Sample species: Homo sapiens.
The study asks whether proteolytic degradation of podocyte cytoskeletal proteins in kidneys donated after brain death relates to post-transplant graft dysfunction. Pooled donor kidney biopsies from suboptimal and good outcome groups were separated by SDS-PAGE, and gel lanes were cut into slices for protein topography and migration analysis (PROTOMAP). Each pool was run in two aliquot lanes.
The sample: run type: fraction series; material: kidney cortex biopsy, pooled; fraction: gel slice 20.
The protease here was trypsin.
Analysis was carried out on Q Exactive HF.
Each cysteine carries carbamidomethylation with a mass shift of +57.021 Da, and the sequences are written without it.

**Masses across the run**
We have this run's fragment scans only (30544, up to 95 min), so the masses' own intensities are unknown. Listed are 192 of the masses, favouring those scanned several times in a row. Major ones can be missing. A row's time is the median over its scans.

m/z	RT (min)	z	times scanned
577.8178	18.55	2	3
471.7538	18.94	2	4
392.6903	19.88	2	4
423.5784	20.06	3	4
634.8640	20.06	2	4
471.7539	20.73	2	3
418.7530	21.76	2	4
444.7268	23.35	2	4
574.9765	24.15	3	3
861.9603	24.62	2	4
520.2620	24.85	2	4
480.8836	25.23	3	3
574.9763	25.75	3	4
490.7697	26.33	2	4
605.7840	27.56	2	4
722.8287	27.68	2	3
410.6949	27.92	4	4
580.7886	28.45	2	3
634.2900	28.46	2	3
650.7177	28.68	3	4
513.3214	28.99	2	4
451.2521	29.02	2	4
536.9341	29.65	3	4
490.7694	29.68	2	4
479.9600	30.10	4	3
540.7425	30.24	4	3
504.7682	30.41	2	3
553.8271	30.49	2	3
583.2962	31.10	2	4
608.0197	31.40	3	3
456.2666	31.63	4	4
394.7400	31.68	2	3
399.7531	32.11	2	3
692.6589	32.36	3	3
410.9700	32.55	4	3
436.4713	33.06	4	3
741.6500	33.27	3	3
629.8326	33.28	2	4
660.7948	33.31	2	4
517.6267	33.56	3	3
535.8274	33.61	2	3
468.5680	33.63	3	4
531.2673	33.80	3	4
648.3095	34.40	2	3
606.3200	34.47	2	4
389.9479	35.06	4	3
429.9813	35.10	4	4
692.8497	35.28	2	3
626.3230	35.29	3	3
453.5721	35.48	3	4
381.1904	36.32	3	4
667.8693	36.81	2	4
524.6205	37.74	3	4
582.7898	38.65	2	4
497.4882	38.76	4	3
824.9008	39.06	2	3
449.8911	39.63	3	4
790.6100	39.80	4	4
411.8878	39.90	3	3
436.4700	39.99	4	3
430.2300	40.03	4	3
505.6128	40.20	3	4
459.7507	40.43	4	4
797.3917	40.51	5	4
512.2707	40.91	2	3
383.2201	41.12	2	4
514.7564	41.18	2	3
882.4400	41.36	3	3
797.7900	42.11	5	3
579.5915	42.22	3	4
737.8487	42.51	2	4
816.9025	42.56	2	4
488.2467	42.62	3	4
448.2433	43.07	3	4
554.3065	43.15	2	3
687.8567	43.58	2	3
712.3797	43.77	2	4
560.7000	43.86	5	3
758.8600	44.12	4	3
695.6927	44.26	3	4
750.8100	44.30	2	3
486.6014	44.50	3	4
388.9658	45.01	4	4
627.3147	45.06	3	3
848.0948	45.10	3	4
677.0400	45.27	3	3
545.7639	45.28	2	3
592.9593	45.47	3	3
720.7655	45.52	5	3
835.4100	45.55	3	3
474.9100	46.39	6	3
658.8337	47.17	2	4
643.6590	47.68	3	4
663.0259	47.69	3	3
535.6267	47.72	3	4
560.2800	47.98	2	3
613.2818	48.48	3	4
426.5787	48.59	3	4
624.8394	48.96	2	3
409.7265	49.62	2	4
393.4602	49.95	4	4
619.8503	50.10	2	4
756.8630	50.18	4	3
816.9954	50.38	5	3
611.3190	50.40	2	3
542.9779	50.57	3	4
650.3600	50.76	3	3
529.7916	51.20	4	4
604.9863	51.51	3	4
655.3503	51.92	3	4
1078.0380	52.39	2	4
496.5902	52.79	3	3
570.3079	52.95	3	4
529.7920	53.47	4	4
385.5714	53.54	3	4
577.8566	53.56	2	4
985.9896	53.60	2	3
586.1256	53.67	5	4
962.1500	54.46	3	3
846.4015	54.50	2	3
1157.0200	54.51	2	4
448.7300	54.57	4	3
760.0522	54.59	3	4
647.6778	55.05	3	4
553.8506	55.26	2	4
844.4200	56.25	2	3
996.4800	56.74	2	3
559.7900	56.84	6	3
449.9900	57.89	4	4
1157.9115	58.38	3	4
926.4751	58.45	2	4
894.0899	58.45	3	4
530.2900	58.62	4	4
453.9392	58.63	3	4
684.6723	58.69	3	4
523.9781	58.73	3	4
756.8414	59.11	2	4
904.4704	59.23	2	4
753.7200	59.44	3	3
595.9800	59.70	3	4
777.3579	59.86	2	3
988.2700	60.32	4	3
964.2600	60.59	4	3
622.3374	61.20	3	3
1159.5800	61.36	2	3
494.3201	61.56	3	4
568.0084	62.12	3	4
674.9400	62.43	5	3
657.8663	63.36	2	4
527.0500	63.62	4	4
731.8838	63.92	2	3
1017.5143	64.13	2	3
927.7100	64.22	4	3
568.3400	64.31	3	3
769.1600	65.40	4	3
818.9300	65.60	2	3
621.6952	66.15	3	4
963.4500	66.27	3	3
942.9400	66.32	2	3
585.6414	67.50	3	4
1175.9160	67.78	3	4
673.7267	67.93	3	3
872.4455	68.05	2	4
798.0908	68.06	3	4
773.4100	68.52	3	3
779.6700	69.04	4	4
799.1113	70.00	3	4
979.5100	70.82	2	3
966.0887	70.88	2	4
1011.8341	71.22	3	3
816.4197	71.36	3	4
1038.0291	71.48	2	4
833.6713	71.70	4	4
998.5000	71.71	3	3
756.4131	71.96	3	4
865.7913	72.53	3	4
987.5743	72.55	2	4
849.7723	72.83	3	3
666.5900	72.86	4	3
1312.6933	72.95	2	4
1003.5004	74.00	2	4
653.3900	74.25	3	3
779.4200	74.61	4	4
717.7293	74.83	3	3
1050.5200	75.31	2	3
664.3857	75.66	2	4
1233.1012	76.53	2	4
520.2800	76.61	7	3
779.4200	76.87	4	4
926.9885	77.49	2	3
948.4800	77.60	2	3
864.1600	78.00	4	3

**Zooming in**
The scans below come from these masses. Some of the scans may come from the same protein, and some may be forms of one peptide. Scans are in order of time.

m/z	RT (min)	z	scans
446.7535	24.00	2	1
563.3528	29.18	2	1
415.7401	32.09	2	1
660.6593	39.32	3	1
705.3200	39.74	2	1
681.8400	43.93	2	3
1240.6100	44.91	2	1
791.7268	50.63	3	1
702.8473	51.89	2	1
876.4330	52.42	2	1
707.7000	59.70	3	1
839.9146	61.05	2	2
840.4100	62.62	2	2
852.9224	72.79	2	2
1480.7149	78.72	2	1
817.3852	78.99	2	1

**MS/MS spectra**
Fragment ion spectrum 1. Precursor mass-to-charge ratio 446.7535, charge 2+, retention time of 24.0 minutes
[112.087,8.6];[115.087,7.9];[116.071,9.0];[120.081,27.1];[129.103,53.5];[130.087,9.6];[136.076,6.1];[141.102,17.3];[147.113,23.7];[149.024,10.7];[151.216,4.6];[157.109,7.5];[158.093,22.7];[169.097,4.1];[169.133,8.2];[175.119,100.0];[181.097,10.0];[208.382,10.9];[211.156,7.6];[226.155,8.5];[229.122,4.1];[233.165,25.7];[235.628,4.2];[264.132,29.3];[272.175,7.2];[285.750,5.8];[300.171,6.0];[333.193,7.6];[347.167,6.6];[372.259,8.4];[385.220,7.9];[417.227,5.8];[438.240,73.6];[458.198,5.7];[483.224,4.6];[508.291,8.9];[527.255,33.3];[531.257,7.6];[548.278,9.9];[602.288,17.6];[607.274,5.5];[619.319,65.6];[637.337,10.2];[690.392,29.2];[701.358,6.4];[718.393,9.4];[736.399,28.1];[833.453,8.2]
Peak annotations: 175.119: y1 +R, 508.291: y4 +YAV, 637.337: y5 +E, 736.399: y6 +V, 385.220: b3 +RVE, 548.278: b4 +Y, 619.319: b5 +A, 718.393: b6 +V, 157.109: y1-H2O, 158.093: y1-NH3, 531.257: b4-NH3, 602.288: b5-NH3, 701.358: b6-NH3, 690.392: a6, 438.240: parent-NH3 2+, 112.087: immonium R-NH3, 136.076: immonium Y
Likeliest peptide: RVEYAVR (prob. 99%)
From: Alanine aminotransferase 1 (GPT, P24298)

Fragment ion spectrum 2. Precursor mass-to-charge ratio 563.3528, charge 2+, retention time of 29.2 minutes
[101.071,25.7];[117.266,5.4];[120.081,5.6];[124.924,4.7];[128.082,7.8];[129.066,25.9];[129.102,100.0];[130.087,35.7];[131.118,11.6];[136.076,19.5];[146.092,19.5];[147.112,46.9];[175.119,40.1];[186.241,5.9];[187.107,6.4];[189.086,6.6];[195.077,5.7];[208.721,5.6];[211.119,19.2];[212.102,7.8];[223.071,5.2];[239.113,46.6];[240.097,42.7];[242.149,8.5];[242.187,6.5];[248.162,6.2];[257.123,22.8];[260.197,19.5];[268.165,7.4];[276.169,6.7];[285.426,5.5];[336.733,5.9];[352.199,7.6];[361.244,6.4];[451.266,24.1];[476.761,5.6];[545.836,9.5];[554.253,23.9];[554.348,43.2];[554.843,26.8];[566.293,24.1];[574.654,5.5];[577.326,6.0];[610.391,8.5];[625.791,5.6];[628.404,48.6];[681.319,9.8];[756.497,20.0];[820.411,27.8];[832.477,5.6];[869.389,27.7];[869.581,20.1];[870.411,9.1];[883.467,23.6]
Peak annotations: 147.112: y1 +K, 260.197: y2 +I, 361.244: y3 +T, 628.404: y6 +PAV, 756.497: y7 +K, 869.581: y8 +I, 257.123: b2 +QQ, 129.102: y1-H2O, 130.087: y1-NH3, 242.187: y2-H2O, 610.391: y6-H2O, 239.113: b2-H2O, 240.097: b2-NH3, 352.199: b3-H2O, 101.071: a1, 554.348: parent-H2O 2+, 554.843: parent-NH3 2+, 242.149: internal QI, 268.165: internal PAV
Likeliest peptide: QQIKPAVTIK (prob. 99%)
From: COMM domain-containing protein 2 (COMMD2, Q86X83)

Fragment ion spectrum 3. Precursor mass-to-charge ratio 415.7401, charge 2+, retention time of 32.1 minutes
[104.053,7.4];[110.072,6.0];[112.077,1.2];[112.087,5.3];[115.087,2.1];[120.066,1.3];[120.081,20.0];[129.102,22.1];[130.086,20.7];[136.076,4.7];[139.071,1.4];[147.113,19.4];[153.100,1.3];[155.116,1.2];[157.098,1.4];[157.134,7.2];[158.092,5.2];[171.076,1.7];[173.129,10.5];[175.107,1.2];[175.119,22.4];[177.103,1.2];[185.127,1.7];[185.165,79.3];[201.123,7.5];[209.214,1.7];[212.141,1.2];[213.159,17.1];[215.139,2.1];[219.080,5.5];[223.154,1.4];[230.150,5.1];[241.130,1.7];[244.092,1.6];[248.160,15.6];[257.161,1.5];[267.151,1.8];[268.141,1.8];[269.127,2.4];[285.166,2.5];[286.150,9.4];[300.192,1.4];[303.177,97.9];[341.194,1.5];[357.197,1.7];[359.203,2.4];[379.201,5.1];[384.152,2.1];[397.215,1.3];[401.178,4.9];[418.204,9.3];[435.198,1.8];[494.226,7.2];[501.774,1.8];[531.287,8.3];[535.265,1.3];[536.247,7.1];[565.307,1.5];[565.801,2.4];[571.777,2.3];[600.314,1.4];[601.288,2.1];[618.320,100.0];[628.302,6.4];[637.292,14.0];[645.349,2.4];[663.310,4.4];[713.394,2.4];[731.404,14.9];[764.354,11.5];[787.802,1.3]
Peak annotations: 175.119: y1 +R, 303.177: y2 +Q, 418.204: y3 +D, 531.287: y4 +I, 618.320: y5 +S, 731.404: y6 +L, 213.159: b2 +VL, 300.192: b3 +S, 158.092: y1-NH3, 285.166: y2-H2O, 286.150: y2-NH3, 401.178: y3-NH3, 600.314: y5-H2O, 601.288: y5-NH3, 713.394: y6-H2O, 357.197: y6-H2O 2+, 185.165: a2, 173.129: internal LS-CO, 201.123: internal LS, 244.092: internal DQ, 112.087: immonium R-NH3
Likeliest peptide: VLSIDQR (prob. 99%)
From: Protein archease (ZBTB8OS, Q8IWT0)

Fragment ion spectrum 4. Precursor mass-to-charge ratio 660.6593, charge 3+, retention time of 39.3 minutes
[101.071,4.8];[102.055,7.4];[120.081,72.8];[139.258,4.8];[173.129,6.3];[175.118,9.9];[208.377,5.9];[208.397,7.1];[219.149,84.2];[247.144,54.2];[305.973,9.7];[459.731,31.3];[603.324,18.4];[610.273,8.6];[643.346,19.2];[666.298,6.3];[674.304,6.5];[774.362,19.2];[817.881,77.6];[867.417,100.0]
Peak annotations: 175.118: y1 +R, 459.731: y7 2+, 610.273: y10 2+ +GED, 674.304: y11 2+ +Q, 774.362: y13 2+ +SL, 817.881: y14 2+ +S, 867.417: y15 2+ +V, 247.144: b2 +FV, 219.149: a2, 101.071: immonium Q, 102.055: immonium E, 120.081: immonium F
Likeliest peptide: FVVSSLQGEDCREAVQR (prob. 90%)
From: COMM domain-containing protein 5 (COMMD5, Q9GZQ3)

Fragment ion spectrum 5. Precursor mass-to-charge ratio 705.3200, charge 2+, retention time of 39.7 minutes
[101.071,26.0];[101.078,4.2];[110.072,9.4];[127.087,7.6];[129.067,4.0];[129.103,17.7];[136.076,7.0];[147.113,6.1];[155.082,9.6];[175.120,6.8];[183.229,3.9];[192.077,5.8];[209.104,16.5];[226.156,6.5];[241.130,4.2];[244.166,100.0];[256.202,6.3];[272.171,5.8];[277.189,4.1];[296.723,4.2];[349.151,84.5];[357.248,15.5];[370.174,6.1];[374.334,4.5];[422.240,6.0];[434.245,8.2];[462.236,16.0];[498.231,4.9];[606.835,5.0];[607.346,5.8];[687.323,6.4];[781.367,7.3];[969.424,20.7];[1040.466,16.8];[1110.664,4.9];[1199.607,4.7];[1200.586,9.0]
Peak annotations: 175.120: y1 +R, 272.171: y2 +P, 781.367: y7, 969.424: y9 +GM, 1040.466: y10 +A, 155.082: b2 +[Delta:H(2)C(2)]-GA, 370.174: b4 +SQ, 498.231: b6 +AG, 127.087: a2, 101.071: immonium Q, 136.076: immonium Y
Likeliest peptide: [Delta:H(2)C(2)]-GASQAGMTGYGMPR (prob. 85%)
From: Transgelin-2 (TAGLN2, P37802) (or a close relative)

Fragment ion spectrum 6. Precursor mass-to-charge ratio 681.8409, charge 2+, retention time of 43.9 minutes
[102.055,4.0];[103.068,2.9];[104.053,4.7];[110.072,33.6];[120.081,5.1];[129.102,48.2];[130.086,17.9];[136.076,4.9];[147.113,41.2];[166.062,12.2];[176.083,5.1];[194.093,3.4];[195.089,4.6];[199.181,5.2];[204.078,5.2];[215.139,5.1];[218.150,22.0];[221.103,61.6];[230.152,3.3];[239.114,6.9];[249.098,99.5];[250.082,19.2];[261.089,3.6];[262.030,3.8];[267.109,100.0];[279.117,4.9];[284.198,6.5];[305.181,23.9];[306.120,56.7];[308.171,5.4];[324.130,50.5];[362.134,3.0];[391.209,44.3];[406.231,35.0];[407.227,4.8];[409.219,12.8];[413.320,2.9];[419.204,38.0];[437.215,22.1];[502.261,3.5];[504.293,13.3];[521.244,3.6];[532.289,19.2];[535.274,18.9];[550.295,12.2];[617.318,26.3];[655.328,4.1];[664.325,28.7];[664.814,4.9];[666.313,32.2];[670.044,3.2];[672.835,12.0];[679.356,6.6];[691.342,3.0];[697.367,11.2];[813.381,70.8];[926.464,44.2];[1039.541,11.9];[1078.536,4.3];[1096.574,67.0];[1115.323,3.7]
Peak annotations: 147.113: y1 +K, 218.150: y2 +A, 305.181: y3 +S, 406.231: y4 +T, 535.274: y5 +E, 666.313: y6 +M, 813.381: y7 +F, 926.464: y8 +I, 1039.541: y9 +L, 1096.574: y10 +G, 617.318: y11 2+ +H, 267.109: b2 +EH, 324.130: b3 +G, 437.215: b4 +L, 550.295: b5 +I, 697.367: b6 +F, 129.102: y1-H2O, 130.086: y1-NH3, 249.098: b2-H2O, 306.120: b3-H2O, 419.204: b4-H2O, 532.289: b5-H2O, 679.356: b6-H2O, 102.055: a1, 239.114: a2, 409.219: a4, 672.835: parent-H2O 2+, 195.089: internal HG, 261.089: internal ME, 279.117: internal FM, 284.198: internal GLI, 308.171: internal HGL, 521.244: internal IFME, 104.053: immonium M, 110.072: immonium H, 120.081: immonium F
Likeliest peptide: EHGLIFMETSAK (prob. 99%)
From: Ras-related protein Rab-2A (RAB2A, P61019) (or a close relative)

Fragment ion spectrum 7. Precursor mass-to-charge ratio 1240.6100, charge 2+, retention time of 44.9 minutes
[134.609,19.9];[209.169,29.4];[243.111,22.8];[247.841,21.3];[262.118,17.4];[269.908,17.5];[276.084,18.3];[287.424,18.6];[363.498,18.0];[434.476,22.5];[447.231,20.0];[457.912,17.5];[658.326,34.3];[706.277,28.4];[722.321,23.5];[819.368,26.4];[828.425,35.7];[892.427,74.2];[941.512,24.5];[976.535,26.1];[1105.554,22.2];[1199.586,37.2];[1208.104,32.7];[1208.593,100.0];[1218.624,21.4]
Peak annotations: 447.231: y4, 722.321: y6 +QM[Oxidation], 892.427: y8 +GL, 1218.624: y11 +NVI, 262.118: b2 +NF, 706.277: b6, 819.368: b7 +L, 658.326: y6-CH4SO, 828.425: y8-CH4SO, 941.512: y9-CH4SO, 1208.104: parent-CH4SO 2+
Likeliest peptide: NFSDNQLQEGKNVIGLQM[Oxidation]GTNR isolated at M+1 (prob. 90%)
From: Transgelin-2 (TAGLN2, P37802)

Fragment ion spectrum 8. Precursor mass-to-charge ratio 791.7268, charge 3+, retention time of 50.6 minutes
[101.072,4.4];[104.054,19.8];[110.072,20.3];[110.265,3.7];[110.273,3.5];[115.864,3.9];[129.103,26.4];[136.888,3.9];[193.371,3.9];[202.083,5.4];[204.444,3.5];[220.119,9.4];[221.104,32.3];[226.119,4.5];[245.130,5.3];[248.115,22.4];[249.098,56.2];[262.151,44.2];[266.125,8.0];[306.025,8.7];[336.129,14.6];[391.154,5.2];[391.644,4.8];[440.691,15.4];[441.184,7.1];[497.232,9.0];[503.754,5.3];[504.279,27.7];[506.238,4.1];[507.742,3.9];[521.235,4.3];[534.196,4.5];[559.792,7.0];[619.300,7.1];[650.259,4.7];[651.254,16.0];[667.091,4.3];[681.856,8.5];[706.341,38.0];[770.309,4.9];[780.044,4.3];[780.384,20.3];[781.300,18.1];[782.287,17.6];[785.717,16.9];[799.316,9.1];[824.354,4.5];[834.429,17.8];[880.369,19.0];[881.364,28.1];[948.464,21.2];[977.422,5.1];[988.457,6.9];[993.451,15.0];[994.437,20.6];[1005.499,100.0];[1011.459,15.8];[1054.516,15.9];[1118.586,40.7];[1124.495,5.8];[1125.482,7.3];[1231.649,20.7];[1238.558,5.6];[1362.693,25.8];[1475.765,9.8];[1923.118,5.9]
Peak annotations: 262.151: y2 +SR, 504.279: y4 +LE, 619.300: y5 +D, 706.341: y6 +S, 834.429: y7 +K, 948.464: y8 +N, 1005.499: y9 +G, 1118.586: y10 +I, 559.792: y10 2+, 1231.649: y11 +L, 1362.693: y12 +M, 681.856: y12 2+, 1475.765: y13 +I, 1054.516: y19 2+, 266.125: b2 +QH, 799.316: b7, 1011.459: b9 +VI, 506.238: b9 2+, 988.457: y9-NH3, 248.115: b2-H2O, 249.098: b2-NH3, 336.129: b3-NH3, 650.259: b6-H2O, 651.254: b6-NH3, 781.300: b7-H2O, 782.287: b7-NH3, 391.154: b7-H2O 2+, 391.644: b7-NH3 2+, 880.369: b8-H2O, 881.364: b8-NH3, 440.691: b8-H2O 2+, 441.184: b8-NH3 2+, 993.451: b9-H2O, 994.437: b9-NH3, 497.232: b9-H2O 2+, 1124.495: b10-H2O, 1125.482: b10-NH3, 1238.558: b11-NH3, 101.072: a1, 785.717: parent-H2O 3+, 202.083: internal SN, 245.130: internal IM, 104.054: immonium M, 110.072: immonium H
Likeliest peptide: QHSNSNMVIMLIGNKSDLESR (prob. 99%)
From: Ras-related protein Rab-2A (RAB2A, P61019)

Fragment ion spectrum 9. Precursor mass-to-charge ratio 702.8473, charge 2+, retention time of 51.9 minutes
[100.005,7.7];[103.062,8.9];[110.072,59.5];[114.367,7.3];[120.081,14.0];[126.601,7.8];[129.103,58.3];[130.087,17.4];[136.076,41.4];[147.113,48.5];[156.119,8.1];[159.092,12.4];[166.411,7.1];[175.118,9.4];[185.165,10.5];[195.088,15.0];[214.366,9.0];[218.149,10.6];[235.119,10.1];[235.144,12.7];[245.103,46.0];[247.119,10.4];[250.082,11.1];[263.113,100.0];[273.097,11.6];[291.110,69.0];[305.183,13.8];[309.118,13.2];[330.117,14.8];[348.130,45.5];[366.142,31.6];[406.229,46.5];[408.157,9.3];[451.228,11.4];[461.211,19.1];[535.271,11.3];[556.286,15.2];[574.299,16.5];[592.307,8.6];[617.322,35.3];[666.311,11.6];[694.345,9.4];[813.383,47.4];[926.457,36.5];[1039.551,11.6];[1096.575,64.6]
Relative to scan 6, the neutral mass is about 42.01 Da heavier. The peaks in common include that scan's y4, y5, y6, y7, y8, y9, y10 and y11 2+. Shifted by that mass: that scan's b2 to 309.118, b3 to 366.142, b5 to 592.307.
Peak annotations: 147.113: y1 +K, 218.149: y2 +A, 305.183: y3 +S, 406.229: y4 +T, 535.271: y5 +E, 666.311: y6 +M, 813.383: y7 +F, 926.457: y8 +I, 1039.551: y9 +L, 1096.575: y10 +G, 617.322: y11 2+ +H, 309.118: b2 +[Acetyl]-EH, 366.142: b3 +G, 592.307: b5 +LI, 129.103: y1-H2O, 130.087: y1-NH3, 291.110: b2-H2O, 348.130: b3-H2O, 461.211: b4-H2O, 574.299: b5-H2O, 694.345: parent-NH3 2+, 195.088: internal HG, 408.157: internal FME, 110.072: immonium H, 120.081: immonium F
Likeliest peptide: [Acetyl]-EHGLIFMETSAK (prob. 80%)
From: Ras-related protein Rab-2A (RAB2A, P61019) (or a close relative), if the peptide is right

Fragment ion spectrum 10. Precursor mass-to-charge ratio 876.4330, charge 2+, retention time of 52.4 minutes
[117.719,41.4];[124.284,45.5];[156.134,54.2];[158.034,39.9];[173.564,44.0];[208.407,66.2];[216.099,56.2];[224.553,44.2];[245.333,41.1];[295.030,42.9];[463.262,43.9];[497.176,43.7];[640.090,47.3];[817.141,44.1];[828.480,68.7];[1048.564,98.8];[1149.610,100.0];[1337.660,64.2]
Peak annotations: 828.480: y7, 1048.564: y9 +GY, 1149.610: y10 +T, 1337.660: y12 +GM, 216.099: b3 +GAS
Likeliest peptide: GASQAGMTGYGMPR[Methyl]QIL (prob. 35%)
From: Transgelin-2 (TAGLN2, P37802), if the peptide is right

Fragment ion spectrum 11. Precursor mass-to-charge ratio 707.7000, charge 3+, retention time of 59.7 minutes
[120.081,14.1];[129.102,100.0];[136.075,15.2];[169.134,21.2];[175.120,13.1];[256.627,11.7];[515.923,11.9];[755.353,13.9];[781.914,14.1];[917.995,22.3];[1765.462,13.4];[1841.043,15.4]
Peak annotations: 175.120: y1 +R, 129.102: b2 2+ +KK, 136.075: immonium Y
Likeliest peptide: KKLEYTICETEPEQPVR isolated at M+1 (prob. 60%)
From: MAX gene-associated protein (MGA, Q8IWI9), if the peptide is right

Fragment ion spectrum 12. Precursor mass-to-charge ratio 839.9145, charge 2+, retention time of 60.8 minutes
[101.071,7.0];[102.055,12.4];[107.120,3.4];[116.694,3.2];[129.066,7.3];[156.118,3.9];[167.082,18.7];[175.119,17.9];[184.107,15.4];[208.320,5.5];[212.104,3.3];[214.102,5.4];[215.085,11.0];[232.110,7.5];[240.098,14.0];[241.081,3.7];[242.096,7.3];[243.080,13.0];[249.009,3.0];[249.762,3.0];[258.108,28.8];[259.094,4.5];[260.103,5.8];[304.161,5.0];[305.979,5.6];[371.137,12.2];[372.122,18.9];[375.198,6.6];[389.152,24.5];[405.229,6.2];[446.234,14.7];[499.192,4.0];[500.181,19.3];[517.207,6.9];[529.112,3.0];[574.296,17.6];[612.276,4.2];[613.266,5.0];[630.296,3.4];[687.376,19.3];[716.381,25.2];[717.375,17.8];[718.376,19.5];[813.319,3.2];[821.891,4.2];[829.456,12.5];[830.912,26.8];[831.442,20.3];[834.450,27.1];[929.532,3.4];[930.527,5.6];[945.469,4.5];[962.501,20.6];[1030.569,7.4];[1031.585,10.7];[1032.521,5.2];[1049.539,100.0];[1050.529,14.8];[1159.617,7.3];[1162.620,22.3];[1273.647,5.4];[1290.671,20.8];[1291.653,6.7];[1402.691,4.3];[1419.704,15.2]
Peak annotations: 175.119: y1 +R, 304.161: y2 +E, 375.198: y3 +A, 446.234: y4 +A, 574.296: y5 +Q, 687.376: y6 +L, 834.450: y7 +F, 962.501: y8 +Q, 1049.539: y9 +S, 1162.620: y10 +I, 1290.671: y11 +Q, 1419.704: y12 +E, 260.103: b2 +QM, 389.152: b3 +E, 517.207: b4 +Q, 630.296: b5 +I, 945.469: y8-NH3, 1032.521: y9-NH3, 1273.647: y11-NH3, 1402.691: y12-NH3, 242.096: b2-H2O, 243.080: b2-NH3, 371.137: b3-H2O, 372.122: b3-NH3, 499.192: b4-H2O, 500.181: b4-NH3, 612.276: b5-H2O, 613.266: b5-NH3, 101.071: a1, 232.110: a2, 830.912: parent-H2O 2+, 240.098: internal EQ-H2O, 258.108: internal EQ, 102.055: immonium E
Likeliest peptide: QMEQISQFLQAAER (prob. 99%)
From: Transgelin-2 (TAGLN2, P37802)

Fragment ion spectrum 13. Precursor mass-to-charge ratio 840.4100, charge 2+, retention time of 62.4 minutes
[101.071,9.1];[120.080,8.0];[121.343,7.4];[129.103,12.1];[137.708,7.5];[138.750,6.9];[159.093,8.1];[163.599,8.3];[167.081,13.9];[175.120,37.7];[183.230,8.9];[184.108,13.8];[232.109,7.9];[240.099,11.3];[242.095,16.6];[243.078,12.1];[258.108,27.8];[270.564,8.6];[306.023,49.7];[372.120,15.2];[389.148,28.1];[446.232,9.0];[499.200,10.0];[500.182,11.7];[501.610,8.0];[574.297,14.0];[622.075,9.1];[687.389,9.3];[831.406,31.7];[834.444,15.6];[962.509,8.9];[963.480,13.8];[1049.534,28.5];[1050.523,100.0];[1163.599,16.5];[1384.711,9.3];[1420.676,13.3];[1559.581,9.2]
Relative to scan 12, this peptide measures about 0.99 Da heavier. Shared peaks include that scan's b3, y1, y4, y5, y6 and y7. Shifted by that mass: scan 12's y8 to 963.480, y9 to 1050.523, y10 to 1163.599.
Peak annotations: 175.120: y1 +R, 446.232: y4 +AAE, 574.297: y5 +Q, 687.389: y6 +L, 834.444: y7 +F, 963.480: y8 +Q[Deamidated], 1050.523: y9 +S, 1163.599: y10 +I, 389.148: b3 +QME, 242.095: b2-H2O, 243.078: b2-NH3, 372.120: b3-NH3, 499.200: b4-H2O, 500.182: b4-NH3, 101.071: a1, 232.109: a2, 831.406: parent-H2O 2+, 240.099: internal EQ-H2O, 258.108: internal EQ, 120.080: immonium F
Likeliest peptide: QMEQISQ[Deamidated]FLQAAER (prob. 98%)
From: Transgelin-2 (TAGLN2, P37802)

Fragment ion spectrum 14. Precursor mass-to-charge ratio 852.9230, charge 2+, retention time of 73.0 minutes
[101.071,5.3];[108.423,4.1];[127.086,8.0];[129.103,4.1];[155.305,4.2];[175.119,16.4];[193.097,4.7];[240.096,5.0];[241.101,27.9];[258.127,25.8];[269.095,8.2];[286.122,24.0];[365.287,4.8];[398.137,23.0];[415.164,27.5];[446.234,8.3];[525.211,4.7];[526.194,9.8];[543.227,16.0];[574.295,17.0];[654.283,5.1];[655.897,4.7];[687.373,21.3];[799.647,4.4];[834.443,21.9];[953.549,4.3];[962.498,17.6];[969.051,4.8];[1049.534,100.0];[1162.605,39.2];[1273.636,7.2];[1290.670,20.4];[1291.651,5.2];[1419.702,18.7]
Compared with scan 12, this peptide measures about 26.02 Da heavier. The peaks in common include that scan's y5, y6, y7, y8, y9, y10, y11 and y12. Shifted by that mass: that scan's b2 to 286.122, b3 to 415.164, b4 to 543.227.
Peak annotations: 175.119: y1 +R, 446.234: y4 +AAE, 574.295: y5 +Q, 687.373: y6 +L, 834.443: y7 +F, 962.498: y8 +Q, 1049.534: y9 +S, 1162.605: y10 +I, 1290.670: y11 +Q, 1419.702: y12 +E, 286.122: b2 +[Delta:H(2)C(2)]-QM, 415.164: b3 +E, 543.227: b4 +Q, 1273.636: y11-NH3, 269.095: b2-NH3, 398.137: b3-NH3, 525.211: b4-H2O, 526.194: b4-NH3, 127.086: a1, 258.127: a2, 101.071: immonium Q
Likeliest peptide: [Delta:H(2)C(2)]-QMEQISQFLQAAER (prob. 55%)
From: Transgelin-2 (TAGLN2, P37802), if the peptide is right

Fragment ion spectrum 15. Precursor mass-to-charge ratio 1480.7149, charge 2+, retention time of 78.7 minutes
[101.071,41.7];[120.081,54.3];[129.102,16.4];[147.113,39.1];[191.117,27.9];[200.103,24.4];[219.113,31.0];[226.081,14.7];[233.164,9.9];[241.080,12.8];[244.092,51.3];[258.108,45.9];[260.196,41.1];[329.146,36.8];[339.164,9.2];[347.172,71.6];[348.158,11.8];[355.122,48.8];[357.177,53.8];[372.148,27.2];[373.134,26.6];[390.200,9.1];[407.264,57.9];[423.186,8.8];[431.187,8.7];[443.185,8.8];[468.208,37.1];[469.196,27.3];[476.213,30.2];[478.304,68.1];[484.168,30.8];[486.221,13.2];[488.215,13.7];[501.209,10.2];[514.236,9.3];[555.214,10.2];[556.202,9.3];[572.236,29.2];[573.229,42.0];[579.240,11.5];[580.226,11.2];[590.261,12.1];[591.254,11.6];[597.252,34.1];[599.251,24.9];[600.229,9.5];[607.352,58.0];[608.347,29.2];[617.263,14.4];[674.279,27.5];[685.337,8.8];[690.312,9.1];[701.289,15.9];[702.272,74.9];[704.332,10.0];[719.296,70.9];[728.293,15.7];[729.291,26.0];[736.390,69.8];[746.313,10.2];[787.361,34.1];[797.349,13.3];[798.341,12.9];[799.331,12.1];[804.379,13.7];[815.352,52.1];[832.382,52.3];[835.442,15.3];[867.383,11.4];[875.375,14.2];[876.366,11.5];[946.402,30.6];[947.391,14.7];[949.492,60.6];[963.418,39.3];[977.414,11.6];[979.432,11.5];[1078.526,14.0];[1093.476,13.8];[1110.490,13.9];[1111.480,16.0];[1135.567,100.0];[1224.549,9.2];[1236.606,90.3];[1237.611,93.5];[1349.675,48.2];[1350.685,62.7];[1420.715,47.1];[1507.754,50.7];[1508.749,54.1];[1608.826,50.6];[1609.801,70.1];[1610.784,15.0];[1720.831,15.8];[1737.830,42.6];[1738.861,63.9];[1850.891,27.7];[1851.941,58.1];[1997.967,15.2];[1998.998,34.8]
Peak annotations: 147.113: y1 +K, 260.196: y2 +L, 407.264: y3 +F, 478.304: y4 +A, 607.352: y5 +E, 736.390: y6 +E, 835.442: y7 +V, 949.492: y8 +N, 1078.526: y9 +E, 1135.567: y10 +G, 1236.606: y11 +T, 1349.675: y12 +L, 1420.715: y13 +A, 1507.754: y14 +S, 1608.826: y15 +T, 1737.830: y16 +E, 1997.967: y18 +FL, 219.113: b2 +FA, 347.172: b3 +Q, 476.213: b4 +E, 590.261: b5 +N, 719.296: b6 +E, 832.382: b7 +L, 963.418: b8 +M, 1110.490: b9 +F, 129.102: y1-H2O, 1720.831: y16-NH3, 572.236: b5-H2O, 573.229: b5-NH3, 701.289: b6-H2O, 702.272: b6-NH3, 815.352: b7-NH3, 946.402: b8-NH3, 1093.476: b9-NH3, 191.117: a2, 200.103: internal AQ, 226.081: internal EN-H2O, 244.092: internal EN, 258.108: internal QE, 329.146: internal AQE, 339.164: internal NEL-H2O, 355.122: internal ENE-H2O, 357.177: internal NEL, 372.148: internal QEN, 373.134: internal ENE, 390.200: internal FLE, 443.185: internal AQEN, 486.221: internal ENEL, 488.215: internal NELM, 101.071: immonium Q, 120.081: immonium F, 1237.611: y11 isotope, 1350.685: y12 isotope, 1508.749: y14 isotope
Likeliest peptide: FAQENELMFLETSALTGENVEEAFLK (prob. 99%)
From: Ras-related protein Rab-4B (RAB4B, P61018)

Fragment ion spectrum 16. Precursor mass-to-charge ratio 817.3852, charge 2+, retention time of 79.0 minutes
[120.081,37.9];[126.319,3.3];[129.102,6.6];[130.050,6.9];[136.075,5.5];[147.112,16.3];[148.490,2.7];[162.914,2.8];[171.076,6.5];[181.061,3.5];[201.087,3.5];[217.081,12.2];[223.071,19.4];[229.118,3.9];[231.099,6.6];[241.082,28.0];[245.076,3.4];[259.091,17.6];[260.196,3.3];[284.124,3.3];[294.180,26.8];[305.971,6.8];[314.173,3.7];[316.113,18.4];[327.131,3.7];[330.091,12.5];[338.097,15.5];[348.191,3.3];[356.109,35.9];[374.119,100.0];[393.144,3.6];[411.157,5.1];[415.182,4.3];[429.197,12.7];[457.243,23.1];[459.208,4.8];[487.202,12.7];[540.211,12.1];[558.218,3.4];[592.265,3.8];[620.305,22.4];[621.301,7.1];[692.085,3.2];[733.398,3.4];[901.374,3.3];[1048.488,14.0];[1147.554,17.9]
Peak annotations: 147.112: y1 +K, 294.180: y2 +F, 457.243: y3 +Y, 620.305: y4 +Y, 1048.488: y8, 1147.554: y9 +V, 259.091: b2 +[Acetyl]-DT, 374.119: b3 +D, 487.202: b4 +I, 901.374: b8, 129.102: y1-H2O, 241.082: b2-H2O, 356.109: b3-H2O, 130.050: a1, 231.099: a2, 459.208: a4, 201.087: internal EA, 217.081: internal TD, 229.118: internal DI, 245.076: internal DE, 316.113: internal DEA, 327.131: internal YY, 348.191: internal AIY, 415.182: internal VDEA, 429.197: internal DEAI, 120.081: immonium F, 136.075: immonium Y
Likeliest peptide: [Acetyl]-DTDIVDEAIYYFK (prob. 85%)
From: Actin-related protein 2/3 complex subunit 3 (ARPC3, O15145)

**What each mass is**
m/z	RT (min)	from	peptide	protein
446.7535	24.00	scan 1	RVEYAVR	GPT
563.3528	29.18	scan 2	QQIKPAVTIK	COMMD2
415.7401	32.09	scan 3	VLSIDQR	ZBTB8OS
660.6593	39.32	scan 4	FVVSSLQGEDCREAVQR	COMMD5
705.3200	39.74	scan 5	[Delta:H(2)C(2)]-GASQAGMTGYGMPR	TAGLN2 (or a close relative)
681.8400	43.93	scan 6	EHGLIFMETSAK	RAB2A (or a close relative)
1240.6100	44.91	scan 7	NFSDNQLQEGKNVIGLQM[Oxidation]GTNR isolated at M+1	TAGLN2
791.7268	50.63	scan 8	QHSNSNMVIMLIGNKSDLESR	RAB2A
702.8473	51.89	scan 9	[Acetyl]-EHGLIFMETSAK (uncertain)	RAB2A (or a close relative), if the peptide is right
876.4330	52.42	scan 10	GASQAGMTGYGMPR[Methyl]QIL (only a guess)	TAGLN2, if the peptide is right
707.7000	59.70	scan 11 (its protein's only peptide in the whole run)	KKLEYTICETEPEQPVR isolated at M+1 (uncertain)	MGA, if the peptide is right (rests on one peptide)
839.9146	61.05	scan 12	QMEQISQFLQAAER	TAGLN2
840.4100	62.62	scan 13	QMEQISQ[Deamidated]FLQAAER	TAGLN2
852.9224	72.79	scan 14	[Delta:H(2)C(2)]-QMEQISQFLQAAER (uncertain)	TAGLN2, if the peptide is right
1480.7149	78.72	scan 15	FAQENELMFLETSALTGENVEEAFLK	RAB4B
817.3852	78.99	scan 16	[Acetyl]-DTDIVDEAIYYFK	ARPC3

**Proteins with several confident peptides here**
- Scans 5, 7, 12 and 13: 3 peptides of Transgelin-2 (TAGLN2, P37802). These scans cover residues 89-102 and 161-196 of its 199 residues. 1 of the peptides could also come from a close relative. Scans 10 and 14 may belong here too.
- Scans 6 and 8: 2 peptides of Ras-related protein Rab-2A (RAB2A, P61019). These scans cover residues 106-126 and 140-151 of its 212 residues. 1 of the peptides could also come from a close relative. Scan 9 may belong here too.